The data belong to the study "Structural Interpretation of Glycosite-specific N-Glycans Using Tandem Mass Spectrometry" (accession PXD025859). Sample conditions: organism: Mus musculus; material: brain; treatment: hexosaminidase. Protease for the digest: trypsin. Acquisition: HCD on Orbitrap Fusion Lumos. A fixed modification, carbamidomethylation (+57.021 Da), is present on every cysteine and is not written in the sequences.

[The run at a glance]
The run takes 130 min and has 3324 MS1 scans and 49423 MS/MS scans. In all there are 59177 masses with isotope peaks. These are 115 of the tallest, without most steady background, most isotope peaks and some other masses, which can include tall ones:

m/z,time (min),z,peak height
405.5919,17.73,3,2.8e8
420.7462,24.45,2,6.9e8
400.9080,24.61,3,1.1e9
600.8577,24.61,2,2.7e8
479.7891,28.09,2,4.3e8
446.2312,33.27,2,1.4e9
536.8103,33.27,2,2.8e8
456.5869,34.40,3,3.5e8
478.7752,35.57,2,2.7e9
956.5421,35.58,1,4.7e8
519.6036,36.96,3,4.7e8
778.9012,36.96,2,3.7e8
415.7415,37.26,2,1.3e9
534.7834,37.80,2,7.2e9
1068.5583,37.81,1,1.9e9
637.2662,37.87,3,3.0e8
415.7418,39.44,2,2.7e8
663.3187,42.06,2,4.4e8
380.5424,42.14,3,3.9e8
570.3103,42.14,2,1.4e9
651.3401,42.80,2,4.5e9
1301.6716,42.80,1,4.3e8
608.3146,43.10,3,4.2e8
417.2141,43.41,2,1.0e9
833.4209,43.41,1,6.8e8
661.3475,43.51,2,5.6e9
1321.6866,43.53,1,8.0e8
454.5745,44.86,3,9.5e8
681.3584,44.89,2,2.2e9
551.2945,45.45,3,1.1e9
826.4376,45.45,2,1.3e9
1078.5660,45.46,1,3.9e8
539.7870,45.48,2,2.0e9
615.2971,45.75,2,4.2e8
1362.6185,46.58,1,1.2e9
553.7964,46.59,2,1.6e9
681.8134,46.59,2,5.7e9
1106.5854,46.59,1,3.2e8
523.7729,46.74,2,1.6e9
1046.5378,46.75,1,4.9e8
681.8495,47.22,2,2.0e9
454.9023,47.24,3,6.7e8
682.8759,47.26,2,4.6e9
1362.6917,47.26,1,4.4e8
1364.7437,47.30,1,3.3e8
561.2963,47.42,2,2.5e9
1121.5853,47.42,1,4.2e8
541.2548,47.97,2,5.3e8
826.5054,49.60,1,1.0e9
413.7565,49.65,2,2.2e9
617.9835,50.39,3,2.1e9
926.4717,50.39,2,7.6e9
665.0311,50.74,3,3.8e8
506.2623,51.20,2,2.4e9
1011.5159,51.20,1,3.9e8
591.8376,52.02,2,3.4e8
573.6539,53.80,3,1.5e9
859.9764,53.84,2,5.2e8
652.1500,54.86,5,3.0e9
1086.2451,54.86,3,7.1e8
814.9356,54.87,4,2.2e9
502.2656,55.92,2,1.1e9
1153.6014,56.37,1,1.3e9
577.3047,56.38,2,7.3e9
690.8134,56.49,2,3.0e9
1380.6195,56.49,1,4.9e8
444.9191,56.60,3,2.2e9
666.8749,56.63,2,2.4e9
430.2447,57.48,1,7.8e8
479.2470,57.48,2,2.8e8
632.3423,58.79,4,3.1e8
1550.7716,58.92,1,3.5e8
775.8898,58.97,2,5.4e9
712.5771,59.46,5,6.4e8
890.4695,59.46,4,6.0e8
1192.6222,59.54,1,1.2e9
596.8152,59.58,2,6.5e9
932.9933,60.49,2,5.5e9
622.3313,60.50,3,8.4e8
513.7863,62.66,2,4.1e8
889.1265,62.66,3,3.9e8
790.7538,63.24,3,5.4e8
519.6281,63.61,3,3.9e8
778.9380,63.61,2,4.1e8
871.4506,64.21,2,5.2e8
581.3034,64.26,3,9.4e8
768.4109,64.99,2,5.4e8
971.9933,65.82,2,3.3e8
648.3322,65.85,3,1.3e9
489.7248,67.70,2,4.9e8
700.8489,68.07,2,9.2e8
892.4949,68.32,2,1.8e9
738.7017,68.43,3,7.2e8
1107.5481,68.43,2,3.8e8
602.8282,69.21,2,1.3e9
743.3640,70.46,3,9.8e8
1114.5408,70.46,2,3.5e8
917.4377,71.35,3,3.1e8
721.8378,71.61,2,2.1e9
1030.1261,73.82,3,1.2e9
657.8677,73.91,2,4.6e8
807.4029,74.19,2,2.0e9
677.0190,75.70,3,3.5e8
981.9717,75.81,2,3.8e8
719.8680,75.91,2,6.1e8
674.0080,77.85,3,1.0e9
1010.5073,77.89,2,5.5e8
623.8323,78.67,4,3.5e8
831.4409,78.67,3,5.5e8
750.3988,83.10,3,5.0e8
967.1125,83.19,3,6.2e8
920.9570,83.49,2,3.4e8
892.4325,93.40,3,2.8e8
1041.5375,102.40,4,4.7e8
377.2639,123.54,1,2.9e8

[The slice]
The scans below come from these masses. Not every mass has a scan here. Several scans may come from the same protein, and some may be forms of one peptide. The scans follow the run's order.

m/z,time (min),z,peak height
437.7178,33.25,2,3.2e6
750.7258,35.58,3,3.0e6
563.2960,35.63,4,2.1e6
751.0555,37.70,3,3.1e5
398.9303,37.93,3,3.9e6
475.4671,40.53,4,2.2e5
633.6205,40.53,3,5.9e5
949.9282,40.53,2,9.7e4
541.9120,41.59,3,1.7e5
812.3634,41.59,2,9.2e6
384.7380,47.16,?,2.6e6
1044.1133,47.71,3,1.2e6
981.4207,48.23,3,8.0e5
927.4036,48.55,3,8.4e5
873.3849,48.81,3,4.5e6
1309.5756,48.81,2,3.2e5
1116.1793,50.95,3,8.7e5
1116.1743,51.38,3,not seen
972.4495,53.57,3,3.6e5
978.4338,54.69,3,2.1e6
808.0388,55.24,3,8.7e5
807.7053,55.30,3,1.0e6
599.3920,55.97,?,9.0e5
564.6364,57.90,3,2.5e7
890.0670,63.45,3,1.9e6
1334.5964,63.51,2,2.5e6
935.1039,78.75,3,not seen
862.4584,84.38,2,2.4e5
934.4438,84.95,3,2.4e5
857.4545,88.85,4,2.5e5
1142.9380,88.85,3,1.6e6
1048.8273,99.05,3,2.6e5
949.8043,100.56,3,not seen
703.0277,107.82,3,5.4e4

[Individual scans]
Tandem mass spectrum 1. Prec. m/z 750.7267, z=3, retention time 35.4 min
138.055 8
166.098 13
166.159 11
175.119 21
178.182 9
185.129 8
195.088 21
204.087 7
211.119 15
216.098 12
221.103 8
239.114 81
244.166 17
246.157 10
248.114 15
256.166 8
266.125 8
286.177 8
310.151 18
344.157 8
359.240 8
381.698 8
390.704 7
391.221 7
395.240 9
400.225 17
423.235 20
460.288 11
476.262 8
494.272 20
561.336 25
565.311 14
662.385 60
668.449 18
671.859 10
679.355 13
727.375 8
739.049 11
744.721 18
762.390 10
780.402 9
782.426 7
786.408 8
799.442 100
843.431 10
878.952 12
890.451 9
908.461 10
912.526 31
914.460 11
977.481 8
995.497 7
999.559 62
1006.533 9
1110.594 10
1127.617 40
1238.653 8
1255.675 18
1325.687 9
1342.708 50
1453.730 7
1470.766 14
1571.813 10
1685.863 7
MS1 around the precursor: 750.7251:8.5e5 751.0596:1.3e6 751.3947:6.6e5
Peptide: HTALAANTQSQQSIHTTTLAR
Posterior probability: 99%
Peak identities:
- y7, 799.442
- b2, 239.114
- y9, 999.559
- y6, 662.385
- y12, 1342.708
- y10, 1127.617
- y8, 912.526
- y5, 561.336
- y1, 175.119
- b5, 494.272
- b4, 423.235
- b3, 310.151
- y11, 1255.675
- prec-H2O^3+, 744.721
- y7^2+, 400.225
- a2, 211.119
- b6, 565.311
- y13, 1470.766
- b7, 679.355
- NT internal, 216.098
- y16^2+, 878.952
- y4, 460.288
- y10-NH3, 1110.594
- y12^2+, 671.859
- y14, 1571.813
- y15^2+, 843.431
- y2, 246.157
- b8-H2O, 762.390
- b9, 908.461
- b9-H2O, 890.451
- y19^2+, 1006.533
- a4, 395.240
- y12-NH3, 1325.687
- b8, 780.402
- y13-NH3^2+, 727.375
- b8-H2O^2+, 381.698
- b10-H2O, 977.481
- AL internal, 185.129
- y14^2+, 786.408
- y3, 359.240
- TAL internal, 286.177
- y11-NH3, 1238.653
- b2-H2O, 221.103
- b5-H2O, 476.262
- ALA internal, 256.166
- NTQ internal, 344.157
- y13-NH3, 1453.730
- y7-H2O^2+, 391.221
- y15, 1685.863
- b10, 995.497
- b8^2+, 390.704

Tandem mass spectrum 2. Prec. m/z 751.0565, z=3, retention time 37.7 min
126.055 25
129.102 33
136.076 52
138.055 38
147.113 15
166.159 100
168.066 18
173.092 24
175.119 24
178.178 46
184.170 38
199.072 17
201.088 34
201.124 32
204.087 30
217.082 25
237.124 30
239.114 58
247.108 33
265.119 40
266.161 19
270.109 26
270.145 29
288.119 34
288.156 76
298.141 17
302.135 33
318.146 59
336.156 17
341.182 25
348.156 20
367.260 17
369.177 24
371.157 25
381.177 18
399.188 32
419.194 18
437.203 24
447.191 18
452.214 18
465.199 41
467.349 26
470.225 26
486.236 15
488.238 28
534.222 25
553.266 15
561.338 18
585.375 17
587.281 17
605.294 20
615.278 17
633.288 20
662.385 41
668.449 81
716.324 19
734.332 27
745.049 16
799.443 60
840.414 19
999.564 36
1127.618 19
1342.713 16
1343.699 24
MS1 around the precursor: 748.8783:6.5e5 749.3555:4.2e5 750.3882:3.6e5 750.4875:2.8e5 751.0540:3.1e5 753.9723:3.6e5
Peptide: HTALAAN(deam)TQSQQSIHTTTLAR
Posterior probability: 30%
Lower-ranked matches: HTALAANTQ(deam)SQQSIHTTTLAR 20%; HTALAANTQSQ(deam)QSIHTTTLAR 20%; HTALAANTQSQQSIHTTTLAR as its M+1 isotope 15%
Peak identities, taking the likeliest candidate:
- y7, 799.443
- b2, 239.114
- y6, 662.385
- y9, 999.564
- y1, 175.119
- y10, 1127.618
- y5, 561.338
- prec-H2O^3+, 745.049
- y12, 1342.713

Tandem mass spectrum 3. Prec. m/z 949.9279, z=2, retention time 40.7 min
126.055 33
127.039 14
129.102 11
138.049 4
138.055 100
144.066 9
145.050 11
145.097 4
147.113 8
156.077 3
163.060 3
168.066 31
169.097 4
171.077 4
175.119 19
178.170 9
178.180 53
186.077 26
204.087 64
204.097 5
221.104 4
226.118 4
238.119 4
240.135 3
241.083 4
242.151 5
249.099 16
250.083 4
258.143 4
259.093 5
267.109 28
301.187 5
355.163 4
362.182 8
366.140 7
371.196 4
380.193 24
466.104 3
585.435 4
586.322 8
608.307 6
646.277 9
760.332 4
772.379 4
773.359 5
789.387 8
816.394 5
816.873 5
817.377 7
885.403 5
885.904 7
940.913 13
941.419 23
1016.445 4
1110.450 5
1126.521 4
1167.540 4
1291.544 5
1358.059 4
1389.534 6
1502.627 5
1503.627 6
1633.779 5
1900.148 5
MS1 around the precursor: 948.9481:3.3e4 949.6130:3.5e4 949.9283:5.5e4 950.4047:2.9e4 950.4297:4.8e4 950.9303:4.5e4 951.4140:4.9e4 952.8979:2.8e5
Peptide: EHLLDEEEDEEEARR
Posterior probability: 90%
Peak identities:
- b2, 267.109
- b3, 380.193
- prec-NH3^2+, 941.419
- y1, 175.119
- b2-H2O, 249.099
- prec-H2O^2+, 940.913
- y10^2+, 646.277
- b3-H2O, 362.182
- y6, 789.387
- y13^2+ isotope, 817.377
- y14^2+ isotope, 885.904
- y11-NH3, 1389.534
- b5, 608.307
- y12-NH3 isotope, 1503.627
- y12-NH3, 1502.627
- y10, 1291.544
- y14^2+, 885.403
- y13^2+, 816.873
- y12^2+, 760.332

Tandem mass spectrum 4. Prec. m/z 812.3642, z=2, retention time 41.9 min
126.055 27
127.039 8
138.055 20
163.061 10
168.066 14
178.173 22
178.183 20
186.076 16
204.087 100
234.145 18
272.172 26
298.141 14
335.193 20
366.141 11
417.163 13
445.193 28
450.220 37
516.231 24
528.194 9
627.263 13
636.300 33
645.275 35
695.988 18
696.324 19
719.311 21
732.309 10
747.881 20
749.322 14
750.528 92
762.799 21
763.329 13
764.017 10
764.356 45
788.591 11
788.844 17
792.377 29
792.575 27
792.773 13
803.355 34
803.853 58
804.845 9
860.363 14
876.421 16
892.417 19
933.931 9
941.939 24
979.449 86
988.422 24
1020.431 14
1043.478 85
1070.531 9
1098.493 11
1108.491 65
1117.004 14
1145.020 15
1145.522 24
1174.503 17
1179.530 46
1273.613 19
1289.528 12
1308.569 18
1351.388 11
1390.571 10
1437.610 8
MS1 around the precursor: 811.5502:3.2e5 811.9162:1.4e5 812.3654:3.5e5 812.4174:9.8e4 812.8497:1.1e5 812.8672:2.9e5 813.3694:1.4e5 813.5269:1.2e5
Peptide: VSEEAESQQWDTSK
Posterior probability: 99%
Peak identities:
- y8, 979.449
- y9, 1108.491
- prec-NH3^2+, 803.853
- y10, 1179.530
- y6, 764.356
- y4, 450.220
- b6, 645.275
- prec-H2O^2+, 803.355
- y5, 636.300
- b4, 445.193
- b9, 988.422
- b5, 516.231
- y12^2+, 719.311
- y3, 335.193
- y7, 892.417
- y11, 1308.569
- y2, 234.145
- b10, 1174.503
- b8, 860.363
- b3-H2O, 298.141
- b6-H2O, 627.263
- SEEA internal, 417.163
- b11, 1289.528
- b7, 732.309
- b12, 1390.571
- y12, 1437.610

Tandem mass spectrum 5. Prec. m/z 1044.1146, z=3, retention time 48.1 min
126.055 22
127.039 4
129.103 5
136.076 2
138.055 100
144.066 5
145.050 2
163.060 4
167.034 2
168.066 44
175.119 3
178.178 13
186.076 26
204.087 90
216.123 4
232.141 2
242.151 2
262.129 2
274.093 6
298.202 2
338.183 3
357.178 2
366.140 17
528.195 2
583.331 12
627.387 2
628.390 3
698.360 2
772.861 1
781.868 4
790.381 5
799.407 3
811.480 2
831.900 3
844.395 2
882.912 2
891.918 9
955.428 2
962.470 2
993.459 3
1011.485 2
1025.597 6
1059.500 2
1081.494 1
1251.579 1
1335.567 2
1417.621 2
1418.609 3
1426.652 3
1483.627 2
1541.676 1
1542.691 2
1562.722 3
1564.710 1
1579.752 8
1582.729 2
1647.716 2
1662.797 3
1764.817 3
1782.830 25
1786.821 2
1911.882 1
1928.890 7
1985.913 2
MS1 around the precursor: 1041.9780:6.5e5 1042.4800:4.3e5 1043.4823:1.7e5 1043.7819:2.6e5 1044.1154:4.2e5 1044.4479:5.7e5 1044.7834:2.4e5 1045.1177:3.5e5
Peptide: IQDFNYTDHTLGR with an N-glycan of about 1550 Da, composition not settled, taking the precursor as the M+1 isotope peak
Posterior probability: 90%
Peak identities:
- ox HexNAc fragment, 138.055
- ox HexNAc, 204.087
- ox HexNAc-2H2O, 168.066
- ox HexNAc-H2O, 186.076
- Y1, 1782.830
- ox HexHexNAc, 366.140
- y5, 583.331
- Y1^2+, 891.918
- Y0, 1579.752
- Y1+Fuc, 1928.890
- ox HexNAc fragment, 144.066
- Y0^2+, 790.381
- y1, 175.119
- y7, 799.407
- Y2^2+, 993.459
- ox Hex2HexNAc, 528.195
- y8, 962.470
- y2, 232.141
- b2, 242.151
- b3, 357.178
- immonium Y, 136.076
- y6, 698.360
- Y2, 1985.913

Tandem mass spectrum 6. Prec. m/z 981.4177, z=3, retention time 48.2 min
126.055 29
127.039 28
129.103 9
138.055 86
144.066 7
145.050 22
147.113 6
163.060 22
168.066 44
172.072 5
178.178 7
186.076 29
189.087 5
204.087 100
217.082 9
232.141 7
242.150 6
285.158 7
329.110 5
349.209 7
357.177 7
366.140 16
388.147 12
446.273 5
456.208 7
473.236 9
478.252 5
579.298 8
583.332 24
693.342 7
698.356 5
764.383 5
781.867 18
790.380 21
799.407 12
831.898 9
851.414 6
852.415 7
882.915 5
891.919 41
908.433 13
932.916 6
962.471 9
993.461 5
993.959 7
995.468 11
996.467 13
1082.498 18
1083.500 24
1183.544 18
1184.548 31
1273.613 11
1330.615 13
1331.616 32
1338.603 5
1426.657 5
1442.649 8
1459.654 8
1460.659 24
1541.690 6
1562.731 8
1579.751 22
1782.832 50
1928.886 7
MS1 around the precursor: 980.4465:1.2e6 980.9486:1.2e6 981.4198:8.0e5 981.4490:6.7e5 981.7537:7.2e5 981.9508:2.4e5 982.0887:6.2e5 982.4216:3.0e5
Peptide: IQDFN(HexNAc2Hex5Fuc1)YTDHTLGR
Posterior probability: 90%
Peak identities:
- ox HexNAc, 204.087
- ox HexNAc fragment, 138.055
- Y1, 1782.832
- ox HexNAc-2H2O, 168.066
- Y1^2+, 891.919
- ox HexNAc-H2O, 186.076
- y5, 583.332
- Y0, 1579.751
- Y0^2+, 790.380
- ox HexHexNAc, 366.140
- b11-H2O, 1330.615
- y7, 799.407
- TD internal, 217.082
- y8, 962.471
- Y1+Fuc, 1928.886
- Y2^2+ isotope, 993.959
- b3, 357.177
- y2, 232.141
- ox HexNAc fragment, 144.066
- b2, 242.150
- TD-CO internal, 189.087
- y6, 698.356
- Y2^2+, 993.461
- y4, 446.273
- y11, 1338.603

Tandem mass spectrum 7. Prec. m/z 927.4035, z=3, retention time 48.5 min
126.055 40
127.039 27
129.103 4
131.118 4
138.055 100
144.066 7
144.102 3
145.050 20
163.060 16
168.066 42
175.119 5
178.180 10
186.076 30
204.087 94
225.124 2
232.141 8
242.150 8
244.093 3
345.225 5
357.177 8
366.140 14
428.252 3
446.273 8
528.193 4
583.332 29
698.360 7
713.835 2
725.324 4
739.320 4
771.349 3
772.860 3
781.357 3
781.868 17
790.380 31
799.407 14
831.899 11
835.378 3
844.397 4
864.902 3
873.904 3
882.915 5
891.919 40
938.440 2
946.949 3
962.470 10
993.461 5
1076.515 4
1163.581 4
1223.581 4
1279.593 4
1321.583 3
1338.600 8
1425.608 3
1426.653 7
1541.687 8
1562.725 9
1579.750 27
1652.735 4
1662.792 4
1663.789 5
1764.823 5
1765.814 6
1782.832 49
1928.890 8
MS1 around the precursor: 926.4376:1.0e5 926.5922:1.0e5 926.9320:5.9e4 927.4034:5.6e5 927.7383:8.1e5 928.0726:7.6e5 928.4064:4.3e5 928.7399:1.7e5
Peptide: IQDFN(HexNAc2Hex4Fuc1)YTDHTLGR
Posterior probability: 90%
Peak identities:
- ox HexNAc fragment, 138.055
- ox HexNAc, 204.087
- Y1, 1782.832
- ox HexNAc-2H2O, 168.066
- Y1^2+, 891.919
- Y0^2+, 790.380
- ox HexNAc-H2O, 186.076
- y5, 583.332
- Y0, 1579.750
- ox HexHexNAc, 366.140
- y7, 799.407
- y8, 962.470
- b3, 357.177
- b2, 242.150
- y2, 232.141
- y11, 1338.600
- Y1+Fuc, 1928.890
- y4, 446.273
- y6, 698.360
- ox HexNAc fragment, 144.066
- Y2^2+, 993.461
- y1, 175.119
- y3, 345.225
- y10, 1223.581
- y9, 1076.515
- y12-NH3^2+, 725.324
- ox Hex2HexNAc, 528.193
- b6, 781.357
- y11-NH3, 1321.583
- QD internal, 244.093
- b2-NH3, 225.124

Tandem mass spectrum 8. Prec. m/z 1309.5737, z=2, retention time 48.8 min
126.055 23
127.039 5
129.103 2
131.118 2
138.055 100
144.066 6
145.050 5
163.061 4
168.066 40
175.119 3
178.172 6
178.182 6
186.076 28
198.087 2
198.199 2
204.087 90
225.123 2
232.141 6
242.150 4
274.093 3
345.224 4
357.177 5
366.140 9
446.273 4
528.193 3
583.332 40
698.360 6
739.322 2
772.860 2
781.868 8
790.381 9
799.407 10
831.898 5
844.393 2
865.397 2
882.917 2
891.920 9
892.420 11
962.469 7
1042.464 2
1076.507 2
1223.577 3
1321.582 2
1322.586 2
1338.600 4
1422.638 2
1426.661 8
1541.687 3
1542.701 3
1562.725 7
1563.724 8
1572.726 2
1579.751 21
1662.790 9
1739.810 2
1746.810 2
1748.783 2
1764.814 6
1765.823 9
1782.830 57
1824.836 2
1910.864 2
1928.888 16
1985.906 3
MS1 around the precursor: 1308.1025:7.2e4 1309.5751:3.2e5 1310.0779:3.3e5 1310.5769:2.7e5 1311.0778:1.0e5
Peptide: IQDFN(HexNAc2Hex3Fuc1)YTDHTLGR
Posterior probability: 90%
Peak identities:
- ox HexNAc fragment, 138.055
- ox HexNAc, 204.087
- Y1, 1782.830
- ox HexNAc-2H2O, 168.066
- y5, 583.332
- ox HexNAc-H2O, 186.076
- Y0, 1579.751
- Y1+Fuc, 1928.888
- Y1^2+ isotope, 892.420
- y7, 799.407
- ox HexHexNAc, 366.140
- Y1^2+, 891.920
- Y0^2+, 790.381
- y8, 962.469
- ox HexNAc fragment, 144.066
- y6, 698.360
- y2, 232.141
- b3, 357.177
- y3, 345.224
- b2, 242.150
- y4, 446.273
- y11, 1338.600
- ox Hex2HexNAc, 528.193
- y1, 175.119
- Y2, 1985.906
- y10, 1223.577
- y9, 1076.507
- b2-NH3, 225.123
- y11-NH3 isotope, 1322.586
- y11-NH3, 1321.582

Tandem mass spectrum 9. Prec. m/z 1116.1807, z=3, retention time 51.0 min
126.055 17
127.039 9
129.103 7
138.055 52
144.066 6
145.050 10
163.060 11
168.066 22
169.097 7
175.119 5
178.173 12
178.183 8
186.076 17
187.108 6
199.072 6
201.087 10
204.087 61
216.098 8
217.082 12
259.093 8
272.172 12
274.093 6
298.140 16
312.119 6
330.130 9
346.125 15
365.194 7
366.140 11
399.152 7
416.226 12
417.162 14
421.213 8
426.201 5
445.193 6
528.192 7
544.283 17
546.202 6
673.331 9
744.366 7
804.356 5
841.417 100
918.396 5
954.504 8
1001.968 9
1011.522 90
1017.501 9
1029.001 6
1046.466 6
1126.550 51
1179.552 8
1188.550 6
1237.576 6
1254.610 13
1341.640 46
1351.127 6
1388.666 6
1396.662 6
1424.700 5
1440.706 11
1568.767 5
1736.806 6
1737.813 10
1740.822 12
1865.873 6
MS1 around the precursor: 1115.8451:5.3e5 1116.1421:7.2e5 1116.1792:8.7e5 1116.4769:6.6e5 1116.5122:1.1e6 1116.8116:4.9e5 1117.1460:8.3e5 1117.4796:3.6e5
Peptide: VSEEAESQQWDTSKGDQVSQN(deam)GLPAEQGSPR as its M+1 isotope
Posterior probability: 90%
Peak identities:
- y8, 841.417
- y10, 1011.522
- y11, 1126.550
- y13, 1341.640
- y5, 544.283
- b3-H2O, 298.140
- SEE internal, 346.125
- SEEA internal, 417.162
- y12, 1254.610
- y2, 272.172
- y4, 416.226
- y17, 1740.822
- SE internal, 217.082
- y14, 1440.706
- EA internal, 201.087
- y6, 673.331
- EEA internal, 330.130
- EE internal, 259.093
- SQ internal, 216.098
- y9, 954.504
- y22^2+, 1179.552
- y8^2+, 421.213
- b2-H2O, 169.097
- y7, 744.366
- EEA-H2O internal, 312.119
- y12-NH3, 1237.576
- SE-H2O internal, 199.072
- b2, 187.108
- y20^2+, 1029.001
- y25^2+, 1351.127
- b19^2+, 1046.466
- b4, 445.193
- y15, 1568.767
- y1, 175.119
- PAEQ internal, 426.201

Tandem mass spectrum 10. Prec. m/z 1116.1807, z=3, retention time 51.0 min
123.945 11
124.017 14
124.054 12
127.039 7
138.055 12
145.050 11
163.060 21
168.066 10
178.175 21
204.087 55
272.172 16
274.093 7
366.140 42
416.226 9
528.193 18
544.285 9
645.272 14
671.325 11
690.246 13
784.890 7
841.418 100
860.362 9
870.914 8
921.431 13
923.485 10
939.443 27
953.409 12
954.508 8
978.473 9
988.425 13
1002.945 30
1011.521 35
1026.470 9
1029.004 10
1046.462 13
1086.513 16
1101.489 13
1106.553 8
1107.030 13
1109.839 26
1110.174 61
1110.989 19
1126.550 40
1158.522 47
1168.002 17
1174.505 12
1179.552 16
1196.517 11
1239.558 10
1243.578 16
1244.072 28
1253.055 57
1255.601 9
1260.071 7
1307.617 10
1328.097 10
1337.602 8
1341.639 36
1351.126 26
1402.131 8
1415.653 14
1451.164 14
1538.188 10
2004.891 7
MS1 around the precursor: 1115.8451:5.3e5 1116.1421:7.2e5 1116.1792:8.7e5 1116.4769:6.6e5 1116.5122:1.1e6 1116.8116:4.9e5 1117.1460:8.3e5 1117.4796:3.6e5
Peptide: VSEEAESQQWDTSKGDQVSQN(deam)GLPAEQGSPR as its M+1 isotope
Posterior probability: 90%
Peak identities:
- y8, 841.418
- prec-NH3^3+, 1110.174
- b23^2+, 1253.055
- y11, 1126.550
- y13, 1341.639
- y10, 1011.521
- b18^2+, 1002.945
- y23^2+ isotope, 1244.072
- prec-H2O^3+, 1109.839
- y25^2+, 1351.126
- b21^2+, 1168.002
- y21^2+, 1086.513
- y22^2+, 1179.552
- y2, 272.172
- y23^2+, 1243.578
- b6, 645.272
- y27^2+, 1451.164
- y26^2+, 1415.653
- b20-H2O^2+, 1101.489
- b9, 988.425
- b19^2+, 1046.462
- b10, 1174.505
- b17^2+, 953.409
- y13^2+, 671.325
- b22^2+, 1196.517
- y20^2+, 1029.004
- y24^2+, 1307.617
- b25-H2O^2+, 1328.097
- y4, 416.226
- y19^2+, 978.473
- b8, 860.362
- y5, 544.285
- y17^2+, 870.914
- y9, 954.508
- b18, 2004.891
- y15^2+, 784.890

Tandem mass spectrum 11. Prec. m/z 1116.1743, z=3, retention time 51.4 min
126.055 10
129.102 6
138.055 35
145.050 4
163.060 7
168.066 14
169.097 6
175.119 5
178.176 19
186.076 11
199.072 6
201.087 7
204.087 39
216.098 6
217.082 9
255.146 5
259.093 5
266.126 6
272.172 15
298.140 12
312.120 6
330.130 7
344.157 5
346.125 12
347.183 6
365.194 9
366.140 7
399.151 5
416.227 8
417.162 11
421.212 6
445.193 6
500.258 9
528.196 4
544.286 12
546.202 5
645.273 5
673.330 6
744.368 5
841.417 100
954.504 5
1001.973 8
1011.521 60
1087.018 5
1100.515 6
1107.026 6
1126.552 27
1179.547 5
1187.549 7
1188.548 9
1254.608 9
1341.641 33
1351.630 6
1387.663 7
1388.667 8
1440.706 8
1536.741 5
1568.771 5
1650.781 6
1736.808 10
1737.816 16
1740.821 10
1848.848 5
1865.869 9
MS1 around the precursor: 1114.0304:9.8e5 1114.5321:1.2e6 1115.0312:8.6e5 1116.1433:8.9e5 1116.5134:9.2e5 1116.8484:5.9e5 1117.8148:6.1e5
Peptide: VSEEAESQQ(deam)WDTSKGDQVSQN(deam)GLPAEQGSPR
Posterior probability: 45%
Lower-ranked matches: VSEEAESQ(deam)QWDTSKGDQVSQN(deam)GLPAEQGSPR 40%; VSEEAESQQWDTSKGDQVSQN(deam)GLPAEQGSPR as its M+1 isotope 10%
Peak identities, taking the likeliest candidate:
- y8, 841.417
- y10, 1011.521
- y13, 1341.641
- y11, 1126.552
- y2, 272.172
- SEE internal, 346.125
- b3-H2O, 298.140
- y5, 544.286
- SEEA internal, 417.162
- y17, 1740.821
- y12, 1254.608
- SE internal, 217.082
- y4, 416.227
- y14, 1440.706
- EA internal, 201.087
- EEA internal, 330.130
- b4, 445.193
- SE-H2O internal, 199.072
- b2-H2O, 169.097
- y25^2+, 1351.630
- y6, 673.330
- y8^2+, 421.212
- SQ internal, 216.098
- EEA-H2O internal, 312.120
- y2-NH3, 255.146
- b6, 645.273
- y7, 744.368
- y9, 954.504
- EE internal, 259.093
- y1, 175.119
- y22^2+, 1179.547
- y15, 1568.771

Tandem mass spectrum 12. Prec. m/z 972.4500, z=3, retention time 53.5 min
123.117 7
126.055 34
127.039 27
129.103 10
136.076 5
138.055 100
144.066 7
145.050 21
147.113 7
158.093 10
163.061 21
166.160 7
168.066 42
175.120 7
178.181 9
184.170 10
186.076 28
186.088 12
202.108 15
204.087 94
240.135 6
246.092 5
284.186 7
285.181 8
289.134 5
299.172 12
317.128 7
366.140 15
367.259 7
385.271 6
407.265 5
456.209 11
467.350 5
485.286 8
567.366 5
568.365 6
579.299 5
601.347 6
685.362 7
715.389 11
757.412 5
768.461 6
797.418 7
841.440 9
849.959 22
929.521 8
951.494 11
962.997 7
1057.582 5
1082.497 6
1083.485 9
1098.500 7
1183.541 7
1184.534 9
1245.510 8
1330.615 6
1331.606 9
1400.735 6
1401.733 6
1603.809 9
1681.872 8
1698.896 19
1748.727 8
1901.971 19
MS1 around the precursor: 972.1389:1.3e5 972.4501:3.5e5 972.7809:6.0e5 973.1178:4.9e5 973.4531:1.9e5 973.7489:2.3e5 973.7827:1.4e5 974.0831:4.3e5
Peptide: NALGTANQTINGHFLK with an N-glycan of about 1216 Da, composition not settled
Posterior probability: 90%
Peak identities:
- ox HexNAc fragment, 138.055
- ox HexNAc, 204.087
- ox HexNAc-2H2O, 168.066
- ox HexNAc-H2O, 186.076
- Y0^2+, 849.959
- Y0, 1698.896
- Y1, 1901.971
- ox HexHexNAc, 366.140
- b2, 186.088
- b3, 299.172
- Y1^2+, 951.494
- y6, 715.389
- a2, 158.093
- y1-H2O, 129.103
- y8, 929.521
- ox HexNAc fragment, 144.066
- y1, 147.113
- y5, 601.347
- y13 isotope, 1401.733
- y13, 1400.735
- y3, 407.265
- y14^2+, 757.412
- y9, 1057.582

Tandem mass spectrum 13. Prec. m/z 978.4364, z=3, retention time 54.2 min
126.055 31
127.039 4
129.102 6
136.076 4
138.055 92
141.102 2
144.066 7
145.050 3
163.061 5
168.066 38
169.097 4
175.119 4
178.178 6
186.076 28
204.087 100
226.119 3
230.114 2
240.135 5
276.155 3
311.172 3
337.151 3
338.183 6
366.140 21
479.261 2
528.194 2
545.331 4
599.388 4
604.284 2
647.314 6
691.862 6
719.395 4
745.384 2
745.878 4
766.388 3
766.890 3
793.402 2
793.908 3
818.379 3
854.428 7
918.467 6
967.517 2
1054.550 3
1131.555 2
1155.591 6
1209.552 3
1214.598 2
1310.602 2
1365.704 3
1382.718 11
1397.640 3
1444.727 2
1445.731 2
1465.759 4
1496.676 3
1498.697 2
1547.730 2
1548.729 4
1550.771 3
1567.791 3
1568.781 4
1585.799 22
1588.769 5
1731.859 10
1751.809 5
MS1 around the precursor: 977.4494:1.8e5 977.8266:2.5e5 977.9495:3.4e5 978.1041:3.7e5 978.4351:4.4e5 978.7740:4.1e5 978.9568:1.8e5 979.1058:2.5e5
Peptide: NITSIHIENWR plus an N-glycan near 1550 Da; its composition is open, taking the precursor as the M+1 isotope peak
Posterior probability: 90%
Peak identities:
- ox HexNAc, 204.087
- ox HexNAc fragment, 138.055
- ox HexNAc-2H2O, 168.066
- ox HexNAc-H2O, 186.076
- Y1, 1585.799
- ox HexHexNAc, 366.140
- Y0, 1382.718
- Y1+Fuc, 1731.859
- y6, 854.428
- ox HexNAc fragment, 144.066
- Y0^2+, 691.862
- y9, 1155.591
- SIH internal, 338.183
- y1, 175.119
- b3-H2O, 311.172
- y8, 1054.550
- Y1^2+ isotope, 793.908
- Y1^2+, 793.402
- y7, 967.517
- ox Hex2HexNAc, 528.194
- y4, 604.284

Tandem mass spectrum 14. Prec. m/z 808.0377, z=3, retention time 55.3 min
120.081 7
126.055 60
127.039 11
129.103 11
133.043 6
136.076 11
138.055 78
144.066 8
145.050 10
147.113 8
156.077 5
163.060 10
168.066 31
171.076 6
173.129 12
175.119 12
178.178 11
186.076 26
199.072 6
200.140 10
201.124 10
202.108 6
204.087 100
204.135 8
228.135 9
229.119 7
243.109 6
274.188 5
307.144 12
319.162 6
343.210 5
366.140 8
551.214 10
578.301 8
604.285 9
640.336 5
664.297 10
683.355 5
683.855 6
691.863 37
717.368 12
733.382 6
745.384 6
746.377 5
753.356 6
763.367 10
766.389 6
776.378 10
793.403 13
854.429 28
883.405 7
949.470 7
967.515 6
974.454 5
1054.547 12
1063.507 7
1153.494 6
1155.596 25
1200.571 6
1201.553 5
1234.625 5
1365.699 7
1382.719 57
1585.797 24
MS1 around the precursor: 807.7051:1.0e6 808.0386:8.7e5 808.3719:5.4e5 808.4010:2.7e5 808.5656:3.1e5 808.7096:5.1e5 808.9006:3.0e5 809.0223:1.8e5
Peptide: NITSIHIENWR carrying about 1038 Da of N-glycan of unsettled composition, taking the precursor as the M+1 isotope peak
Posterior probability: 90%
Peak identities:
- ox HexNAc, 204.087
- ox HexNAc fragment, 138.055
- Y0, 1382.719
- Y0^2+, 691.863
- ox HexNAc-2H2O, 168.066
- y6, 854.429
- ox HexNAc-H2O, 186.076
- y9, 1155.596
- Y1, 1585.797
- Y1^2+, 793.403
- SI-CO internal, 173.129
- y1, 175.119
- y8, 1054.547
- y5, 717.368
- a2, 200.140
- SI internal, 201.124
- b2, 228.135
- y4, 604.285
- y9^2+, 578.301
- ox HexNAc fragment, 144.066
- ox HexHexNAc, 366.140
- y7, 967.515

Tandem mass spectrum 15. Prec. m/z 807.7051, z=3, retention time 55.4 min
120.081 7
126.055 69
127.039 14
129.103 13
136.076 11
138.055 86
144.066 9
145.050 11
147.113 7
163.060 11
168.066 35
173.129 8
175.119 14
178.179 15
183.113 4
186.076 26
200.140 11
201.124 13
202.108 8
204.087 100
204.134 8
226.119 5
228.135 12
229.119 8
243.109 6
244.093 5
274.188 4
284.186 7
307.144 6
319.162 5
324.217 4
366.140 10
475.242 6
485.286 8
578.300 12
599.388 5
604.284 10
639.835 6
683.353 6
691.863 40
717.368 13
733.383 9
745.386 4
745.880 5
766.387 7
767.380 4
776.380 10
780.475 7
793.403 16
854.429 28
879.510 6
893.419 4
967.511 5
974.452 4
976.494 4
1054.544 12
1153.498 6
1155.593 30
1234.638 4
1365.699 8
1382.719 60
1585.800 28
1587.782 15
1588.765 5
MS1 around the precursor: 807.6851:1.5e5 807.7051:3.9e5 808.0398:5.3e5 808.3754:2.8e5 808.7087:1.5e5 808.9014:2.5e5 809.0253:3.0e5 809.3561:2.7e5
Peptide: NITSIHIENWR with an N-glycan of about 1038 Da, composition not settled
Posterior probability: 90%
Peak identities:
- ox HexNAc, 204.087
- ox HexNAc fragment, 138.055
- Y0, 1382.719
- Y0^2+, 691.863
- ox HexNAc-2H2O, 168.066
- y9, 1155.593
- Y1, 1585.800
- y6, 854.429
- ox HexNAc-H2O, 186.076
- Y1^2+, 793.403
- y1, 175.119
- SI internal, 201.124
- y5, 717.368
- y9^2+, 578.300
- y8, 1054.544
- b2, 228.135
- a2, 200.140
- ox HexHexNAc, 366.140
- y4, 604.284
- ox HexNAc fragment, 144.066
- SI-CO internal, 173.129
- y3, 475.242
- EN internal, 244.093
- y7, 967.511
- SI-H2O internal, 183.113

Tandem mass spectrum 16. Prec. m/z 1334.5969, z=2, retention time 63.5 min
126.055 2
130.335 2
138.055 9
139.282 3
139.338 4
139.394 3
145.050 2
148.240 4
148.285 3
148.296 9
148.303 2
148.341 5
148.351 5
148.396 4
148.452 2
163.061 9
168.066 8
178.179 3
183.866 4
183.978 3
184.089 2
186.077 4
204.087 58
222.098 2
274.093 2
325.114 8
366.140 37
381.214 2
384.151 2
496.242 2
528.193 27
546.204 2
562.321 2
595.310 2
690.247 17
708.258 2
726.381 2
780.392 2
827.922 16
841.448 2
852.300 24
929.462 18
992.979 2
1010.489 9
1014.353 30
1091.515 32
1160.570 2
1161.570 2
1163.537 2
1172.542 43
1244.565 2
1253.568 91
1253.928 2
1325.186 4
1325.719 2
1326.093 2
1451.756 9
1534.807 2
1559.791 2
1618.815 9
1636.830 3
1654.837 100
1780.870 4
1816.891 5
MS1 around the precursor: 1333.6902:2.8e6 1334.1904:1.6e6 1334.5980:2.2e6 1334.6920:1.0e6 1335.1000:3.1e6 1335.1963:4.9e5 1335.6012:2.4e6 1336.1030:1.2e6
Peptide: AGPN(HexNAc2Hex5)GTLFVVDAYK
Posterior probability: 90%
Peak identities:
- Y1, 1654.837
- ox HexNAc, 204.087
- Y5^2+, 1172.542
- ox HexHexNAc, 366.140
- Y4^2+, 1091.515
- ox Hex2HexNAc, 528.193
- Y2^2+, 929.462
- Y1^2+, 827.922
- Y3^2+, 1010.489
- Y0, 1451.756
- ox HexNAc fragment, 138.055
- ox HexNAc-2H2O, 168.066
- ox HexNAc-H2O, 186.077
- y7, 841.448
- y3, 381.214
- Y0^2+, 726.381
- y4, 496.242
- y5, 595.310

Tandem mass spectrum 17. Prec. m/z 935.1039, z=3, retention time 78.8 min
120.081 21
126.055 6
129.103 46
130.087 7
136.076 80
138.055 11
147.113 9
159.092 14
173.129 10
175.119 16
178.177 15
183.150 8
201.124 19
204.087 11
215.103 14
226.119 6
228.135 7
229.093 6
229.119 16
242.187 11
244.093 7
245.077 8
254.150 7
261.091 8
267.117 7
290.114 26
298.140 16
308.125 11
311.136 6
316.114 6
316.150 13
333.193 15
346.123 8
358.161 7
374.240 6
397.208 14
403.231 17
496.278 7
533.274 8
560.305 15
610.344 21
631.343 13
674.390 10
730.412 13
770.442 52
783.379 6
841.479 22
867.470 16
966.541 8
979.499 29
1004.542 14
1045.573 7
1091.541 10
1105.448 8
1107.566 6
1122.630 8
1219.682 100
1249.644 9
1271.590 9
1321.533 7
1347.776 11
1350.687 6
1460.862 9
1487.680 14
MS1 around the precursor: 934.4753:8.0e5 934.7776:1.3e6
Peptide: VDTVNNMADELIN(deam)SGHSDAATIAEWK as its M+1 isotope
Posterior probability: 65%
Lower-ranked matches: VDTVNN(deam)MADELIN(deam)SGHSDAATIAEWK 10%; VDTVN(deam)NMADELIN(deam)SGHSDAATIAEWK 10%
Peak identities, taking the likeliest candidate:
- y1-H2O, 129.103
- b3-H2O, 298.140
- y2, 333.193
- y14, 1487.680
- b4-H2O, 397.208
- immonium W, 159.092
- b2, 215.103
- b3, 316.150
- y10, 1091.541
- y1, 147.113
- y4, 533.274
- y1-NH3, 130.087

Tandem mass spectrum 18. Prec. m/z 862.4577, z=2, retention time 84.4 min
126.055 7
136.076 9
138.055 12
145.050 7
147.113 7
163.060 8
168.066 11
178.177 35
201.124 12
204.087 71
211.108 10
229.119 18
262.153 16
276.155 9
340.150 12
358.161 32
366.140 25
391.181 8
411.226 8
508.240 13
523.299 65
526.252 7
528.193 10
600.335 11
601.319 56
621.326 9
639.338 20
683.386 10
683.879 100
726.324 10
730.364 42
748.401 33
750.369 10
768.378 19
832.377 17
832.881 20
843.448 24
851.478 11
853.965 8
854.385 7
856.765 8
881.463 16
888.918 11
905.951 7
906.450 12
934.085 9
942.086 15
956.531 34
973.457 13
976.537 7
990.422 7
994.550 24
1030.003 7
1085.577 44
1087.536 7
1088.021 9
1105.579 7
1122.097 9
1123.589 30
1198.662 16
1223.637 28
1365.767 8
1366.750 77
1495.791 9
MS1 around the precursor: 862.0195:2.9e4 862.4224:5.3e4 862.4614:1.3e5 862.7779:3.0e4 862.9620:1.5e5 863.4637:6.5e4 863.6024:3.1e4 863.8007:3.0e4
Peptide: EVEPALELLEPIDQ(deam)K
Posterior probability: 99%
Peak identities:
- y12^2+, 683.879
- y12, 1366.750
- y5, 601.319
- y9, 1085.577
- y6, 730.364
- y8, 956.531
- y13^2+, 748.401
- b3, 358.161
- b10, 1123.589
- y7, 843.448
- b9, 994.550
- b6, 639.338
- b7, 768.378
- b2, 229.119
- y10, 1198.662
- b8, 881.463
- b5-H2O, 508.240
- b3-H2O, 340.150
- a2, 201.124
- b7-H2O, 750.369
- b2-H2O, 211.108
- y13, 1495.791
- b6-H2O, 621.326
- y2, 276.155
- y3, 391.181
- EPAL internal, 411.226
- y1, 147.113
- b10-H2O, 1105.579
- b9-H2O, 976.537
- b5, 526.252

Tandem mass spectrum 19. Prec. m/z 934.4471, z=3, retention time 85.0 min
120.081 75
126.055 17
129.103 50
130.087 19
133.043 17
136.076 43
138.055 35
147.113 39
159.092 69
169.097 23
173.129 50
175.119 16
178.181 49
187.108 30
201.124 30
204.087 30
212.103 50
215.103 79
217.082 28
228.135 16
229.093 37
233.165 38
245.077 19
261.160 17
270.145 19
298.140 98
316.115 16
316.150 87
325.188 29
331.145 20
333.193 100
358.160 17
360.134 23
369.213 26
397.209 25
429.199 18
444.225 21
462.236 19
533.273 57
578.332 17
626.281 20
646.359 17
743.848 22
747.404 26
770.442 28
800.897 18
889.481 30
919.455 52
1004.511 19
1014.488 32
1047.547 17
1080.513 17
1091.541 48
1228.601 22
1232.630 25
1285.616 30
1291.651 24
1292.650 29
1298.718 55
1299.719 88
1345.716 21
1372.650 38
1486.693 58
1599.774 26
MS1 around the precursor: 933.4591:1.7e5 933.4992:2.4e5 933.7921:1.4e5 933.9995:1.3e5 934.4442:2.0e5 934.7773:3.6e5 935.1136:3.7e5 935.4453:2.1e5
Peptide: VDTVNNMADELINSGHSDAATIAEWK
Posterior probability: 99%
Peak identities:
- y2, 333.193
- b3-H2O, 298.140
- b3, 316.150
- b2, 215.103
- immonium W, 159.092
- y14, 1486.693
- y4, 533.273
- y1-H2O, 129.103
- TV-CO internal, 173.129
- y10, 1091.541
- y1, 147.113
- y13, 1372.650
- NN internal, 229.093
- y19^2+, 1014.488
- y12, 1285.616
- a2, 187.108
- y8, 889.481
- TV internal, 201.124
- DT internal, 217.082
- y15, 1599.774
- y6, 747.404
- b4-H2O, 397.209
- NNM internal, 360.134
- y11, 1228.601
- y14^2+, 743.848
- y3-H2O, 444.225
- b6-NH3, 626.281
- y3, 462.236
- DE internal, 245.077
- y1-NH3, 130.087
- y9, 1004.511
- ADEL internal, 429.199
- y5, 646.359
- DEL internal, 358.160
- ADE internal, 316.115
- IN internal, 228.135

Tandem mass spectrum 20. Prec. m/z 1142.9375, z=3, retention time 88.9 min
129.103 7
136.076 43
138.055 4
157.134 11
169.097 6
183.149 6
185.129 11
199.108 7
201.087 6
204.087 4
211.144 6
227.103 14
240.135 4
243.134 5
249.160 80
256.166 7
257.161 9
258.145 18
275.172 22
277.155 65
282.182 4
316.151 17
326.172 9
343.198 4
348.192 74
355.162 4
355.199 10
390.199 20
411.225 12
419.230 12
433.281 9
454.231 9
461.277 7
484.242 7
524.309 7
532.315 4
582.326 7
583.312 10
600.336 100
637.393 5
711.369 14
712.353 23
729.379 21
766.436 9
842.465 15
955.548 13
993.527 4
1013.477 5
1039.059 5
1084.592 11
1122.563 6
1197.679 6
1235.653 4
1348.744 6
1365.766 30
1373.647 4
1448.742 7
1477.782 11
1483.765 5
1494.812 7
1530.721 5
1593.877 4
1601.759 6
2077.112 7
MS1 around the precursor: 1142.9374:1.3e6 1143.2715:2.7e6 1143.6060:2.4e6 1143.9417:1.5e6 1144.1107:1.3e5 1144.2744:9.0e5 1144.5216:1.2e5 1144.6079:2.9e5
Peptide: YIAIASTTVETAEPEKEVEPALELLEPIDQK
Posterior probability: 99%
Peak identities:
- y5, 600.336
- a2, 249.160
- b3, 348.192
- b2, 277.155
- immonium Y, 136.076
- y12, 1365.766
- y6-NH3, 712.353
- y2, 275.172
- y6, 729.379
- y3, 390.199
- y2-NH3, 258.145
- y7, 842.465
- y6-H2O, 711.369
- EP internal, 227.103
- y8, 955.548
- EPAL internal, 411.225
- y13-NH3, 1477.782
- IA internal, 185.129
- IA-CO internal, 157.134
- y9, 1084.592
- PEK internal, 355.199
- y5-NH3, 583.312
- a4, 433.281
- PIDQ internal, 454.231
- y2-H2O, 257.161
- VEP internal, 326.172
- b4, 461.277
- y18, 2077.112
- y13, 1494.812
- AIA internal, 256.166
- y5-H2O, 582.326
- EP-CO internal, 199.108
- y1-H2O, 129.103
- PALEL internal, 524.309
- EPEK internal, 484.242
- AE internal, 201.087
- PA internal, 169.097
- y12-NH3, 1348.744
- y10, 1197.679
- PI internal, 211.144
- PI-CO internal, 183.149
- PALELL internal, 637.393
- y27^2+, 1483.765
- LE internal, 243.134
- y18^2+, 1039.059
- PAL internal, 282.182
- b5, 532.315
- AIAS internal, 343.198
- y14, 1593.877

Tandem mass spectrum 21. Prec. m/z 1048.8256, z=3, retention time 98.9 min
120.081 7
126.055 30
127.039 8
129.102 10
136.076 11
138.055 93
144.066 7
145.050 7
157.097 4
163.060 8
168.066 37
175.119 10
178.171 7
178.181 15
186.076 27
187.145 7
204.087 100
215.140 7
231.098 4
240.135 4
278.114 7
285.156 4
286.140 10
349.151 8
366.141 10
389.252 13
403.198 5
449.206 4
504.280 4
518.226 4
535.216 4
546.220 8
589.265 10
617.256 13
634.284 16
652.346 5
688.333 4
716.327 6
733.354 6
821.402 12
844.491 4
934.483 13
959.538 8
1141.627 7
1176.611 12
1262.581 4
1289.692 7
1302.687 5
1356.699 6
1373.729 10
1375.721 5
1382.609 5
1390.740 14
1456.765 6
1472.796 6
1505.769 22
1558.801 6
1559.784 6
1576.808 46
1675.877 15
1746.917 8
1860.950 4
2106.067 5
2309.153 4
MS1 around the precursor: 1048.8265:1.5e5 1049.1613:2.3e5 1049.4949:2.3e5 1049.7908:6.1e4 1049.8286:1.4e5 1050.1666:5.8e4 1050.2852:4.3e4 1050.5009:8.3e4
Peptide: VGEYNAVADTLEIINDTIR, glycosylated (about 1038 Da of glycan, composition uncertain)
Posterior probability: 90%
Peak identities:
- ox HexNAc, 204.087
- ox HexNAc fragment, 138.055
- ox HexNAc-2H2O, 168.066
- ox HexNAc-H2O, 186.076
- b6, 634.284
- b6-NH3, 617.256
- y3, 389.252
- immonium Y, 136.076
- b3, 286.140
- y12, 1373.729
- y1, 175.119
- ox HexHexNAc, 366.141
- a2, 129.102
- b5-NH3, 546.220
- YNA internal, 349.151
- ox HexNAc fragment, 144.066
- TL-CO internal, 187.145
- YN internal, 278.114
- TL internal, 215.140
- y12-NH3, 1356.699
- y13, 1472.796
- b7-NH3, 716.327
- b7, 733.354
- Y0, 2106.067
- y11, 1302.687
- Y1, 2309.153
- y4, 504.280
- NAV internal, 285.156
- b4, 449.206
- b2, 157.097
- y7, 844.491
- b12, 1262.581

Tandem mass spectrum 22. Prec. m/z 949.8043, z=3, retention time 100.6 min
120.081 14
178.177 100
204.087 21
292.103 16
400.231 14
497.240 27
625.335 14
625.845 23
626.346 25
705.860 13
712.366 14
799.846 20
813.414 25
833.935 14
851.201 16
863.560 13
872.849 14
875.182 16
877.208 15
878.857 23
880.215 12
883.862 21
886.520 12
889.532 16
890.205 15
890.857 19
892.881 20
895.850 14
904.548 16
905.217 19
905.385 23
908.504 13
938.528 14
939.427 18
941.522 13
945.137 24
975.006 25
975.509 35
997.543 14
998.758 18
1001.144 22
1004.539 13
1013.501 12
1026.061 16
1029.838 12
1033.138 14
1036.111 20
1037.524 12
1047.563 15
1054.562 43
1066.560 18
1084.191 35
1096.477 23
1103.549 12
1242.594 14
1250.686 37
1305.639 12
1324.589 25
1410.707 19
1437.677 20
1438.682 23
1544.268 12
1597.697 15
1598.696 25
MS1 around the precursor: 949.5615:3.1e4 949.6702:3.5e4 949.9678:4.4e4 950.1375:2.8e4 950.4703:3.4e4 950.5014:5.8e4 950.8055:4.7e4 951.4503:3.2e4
Peptide: MFMSELSGNVIDICPVGALTSKPYAF
Posterior probability: 90%
Peak identities:
- y10, 1054.562
- y12, 1250.686
- y4, 497.240
- y12^2+ isotope, 626.346
- b14 isotope, 1598.696
- y7, 813.414
- b12, 1324.589
- y12^2+, 625.845
- b10, 1096.477
- b13 isotope, 1438.682
- b13, 1437.677
- y13, 1410.707
- b14, 1597.697
- y5, 625.335
- y6, 712.366
- immonium F, 120.081
- y9, 997.543
- y13^2+, 705.860
- y10-NH3, 1037.524

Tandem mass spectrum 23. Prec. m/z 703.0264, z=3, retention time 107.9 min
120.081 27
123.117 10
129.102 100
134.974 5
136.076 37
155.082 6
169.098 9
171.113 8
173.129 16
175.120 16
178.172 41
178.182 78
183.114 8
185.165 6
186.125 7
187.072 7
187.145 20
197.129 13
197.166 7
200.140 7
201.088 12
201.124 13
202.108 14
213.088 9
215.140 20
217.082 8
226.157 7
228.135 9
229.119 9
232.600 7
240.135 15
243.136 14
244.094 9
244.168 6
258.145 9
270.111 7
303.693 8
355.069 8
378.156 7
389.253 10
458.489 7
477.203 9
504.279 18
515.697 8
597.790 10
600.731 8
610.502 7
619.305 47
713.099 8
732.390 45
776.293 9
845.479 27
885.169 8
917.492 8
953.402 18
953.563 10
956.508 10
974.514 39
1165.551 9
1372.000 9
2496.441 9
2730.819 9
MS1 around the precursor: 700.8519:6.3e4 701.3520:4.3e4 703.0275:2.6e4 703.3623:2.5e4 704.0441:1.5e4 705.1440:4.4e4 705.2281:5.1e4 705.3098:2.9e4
Peptide: VGEYNAVADTLEIIN(deam)DTIR
Posterior probability: 90%
Peak identities:
- a2, 129.102
- y5, 619.305
- y6, 732.390
- y8, 974.514
- immonium Y, 136.076
- y7, 845.479
- y4, 504.279
- y1, 175.120
- y3, 389.253
- y8-H2O, 956.508
- a3, 258.145
- y3-H2O^2+, 186.125

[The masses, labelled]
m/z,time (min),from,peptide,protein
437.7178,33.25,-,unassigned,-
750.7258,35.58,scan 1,HTALAANTQSQQSIHTTTLAR,Wdr7
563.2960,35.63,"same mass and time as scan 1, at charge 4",HTALAANTQSQQSIHTTTLAR,Wdr7
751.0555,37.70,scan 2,HTALAAN(deam)TQSQQSIHTTTLAR (modification uncertain),Wdr7
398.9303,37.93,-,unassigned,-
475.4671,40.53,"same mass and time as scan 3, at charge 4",EHLLDEEEDEEEARR,Wdr7
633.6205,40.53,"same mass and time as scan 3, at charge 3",EHLLDEEEDEEEARR,Wdr7
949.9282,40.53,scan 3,EHLLDEEEDEEEARR,Wdr7
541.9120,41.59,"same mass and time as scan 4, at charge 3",VSEEAESQQWDTSK,Sptbn1
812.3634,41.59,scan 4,VSEEAESQQWDTSK,Sptbn1
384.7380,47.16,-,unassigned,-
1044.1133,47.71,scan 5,"IQDFNYTDHTLGR carrying about 1550 Da of N-glycan of unsettled composition, taking the precursor as the M+1 isotope peak",Gabbr2
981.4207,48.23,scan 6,IQDFN(HexNAc2Hex5Fuc1)YTDHTLGR,Gabbr2
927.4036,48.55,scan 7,IQDFN(HexNAc2Hex4Fuc1)YTDHTLGR,Gabbr2
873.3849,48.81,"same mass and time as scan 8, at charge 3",IQDFN(HexNAc2Hex3Fuc1)YTDHTLGR,Gabbr2
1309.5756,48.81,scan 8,IQDFN(HexNAc2Hex3Fuc1)YTDHTLGR,Gabbr2
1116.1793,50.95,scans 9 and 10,VSEEAESQQWDTSKGDQVSQN(deam)GLPAEQGSPR as its M+1 isotope,Sptbn1
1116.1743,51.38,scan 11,VSEEAESQQ(deam)WDTSKGDQVSQN(deam)GLPAEQGSPR (modification uncertain),Sptbn1
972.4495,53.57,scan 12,"NALGTANQTINGHFLK with an N-glycan of about 1216 Da, composition not settled",Ntrk3
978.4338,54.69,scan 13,"NITSIHIENWR with an N-glycan of about 1550 Da, composition not settled, taking the precursor as the M+1 isotope peak",Ntrk3
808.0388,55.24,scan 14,"NITSIHIENWR plus an N-glycan near 1038 Da; its composition is open, taking the precursor as the M+1 isotope peak",Ntrk3
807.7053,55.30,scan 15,"NITSIHIENWR, glycosylated (about 1038 Da of glycan, composition uncertain)",Ntrk3
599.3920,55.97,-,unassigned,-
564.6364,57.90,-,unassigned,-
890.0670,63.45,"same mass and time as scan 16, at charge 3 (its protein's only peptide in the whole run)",AGPN(HexNAc2Hex5)GTLFVVDAYK,Apmap (rests on one peptide)
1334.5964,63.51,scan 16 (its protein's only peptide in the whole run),AGPN(HexNAc2Hex5)GTLFVVDAYK,Apmap (rests on one peptide)
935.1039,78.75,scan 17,VDTVNNMADELIN(deam)SGHSDAATIAEWK as its M+1 isotope (modification uncertain),Sptbn1
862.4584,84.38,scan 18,EVEPALELLEPIDQ(deam)K,Gdi1
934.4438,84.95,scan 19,VDTVNNMADELINSGHSDAATIAEWK,Sptbn1
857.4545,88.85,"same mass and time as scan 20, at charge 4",YIAIASTTVETAEPEKEVEPALELLEPIDQK,Gdi1
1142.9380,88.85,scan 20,YIAIASTTVETAEPEKEVEPALELLEPIDQK,Gdi1
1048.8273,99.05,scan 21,VGEYNAVADTLEIINDTIR carrying about 1038 Da of N-glycan of unsettled composition,Gabbr2
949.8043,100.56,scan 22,MFMSELSGNVIDICPVGALTSKPYAF,Ndufs1
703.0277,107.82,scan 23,VGEYNAVADTLEIIN(deam)DTIR,Gabbr2

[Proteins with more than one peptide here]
- Scans 1, 2 and 3: 2 peptides of WD repeat-containing protein 7 (Wdr7, Q920I9). These scans cover residues 756-770 and 1280-1300 of its 1489 residues.
- Scans 4, 9, 10, 11, 17 and 19: 3 peptides of Spectrin beta chain, non-erythrocytic 1 (Sptbn1, Q62261). These scans cover residues 1755-1780 and 2109-2139 of its 2363 residues.
- Scans 5, 6, 7, 8, 21 and 23: 2 peptides of Gamma-aminobutyric acid type B receptor subunit 2 (Gabbr2, Q80T41). These scans cover residues 384-396 and 438-456 of its 940 residues.
- Scans 12, 13, 14 and 15: 2 peptides of NT-3 growth factor receptor (Ntrk3, Q6VNS1). These scans cover residues 79-89 and 382-397 of its 825 residues.
- Scans 18 and 20: 2 peptides of Rab GDP dissociation inhibitor alpha (Gdi1, P50396). These scans cover residues 349-379 of its 447 residues.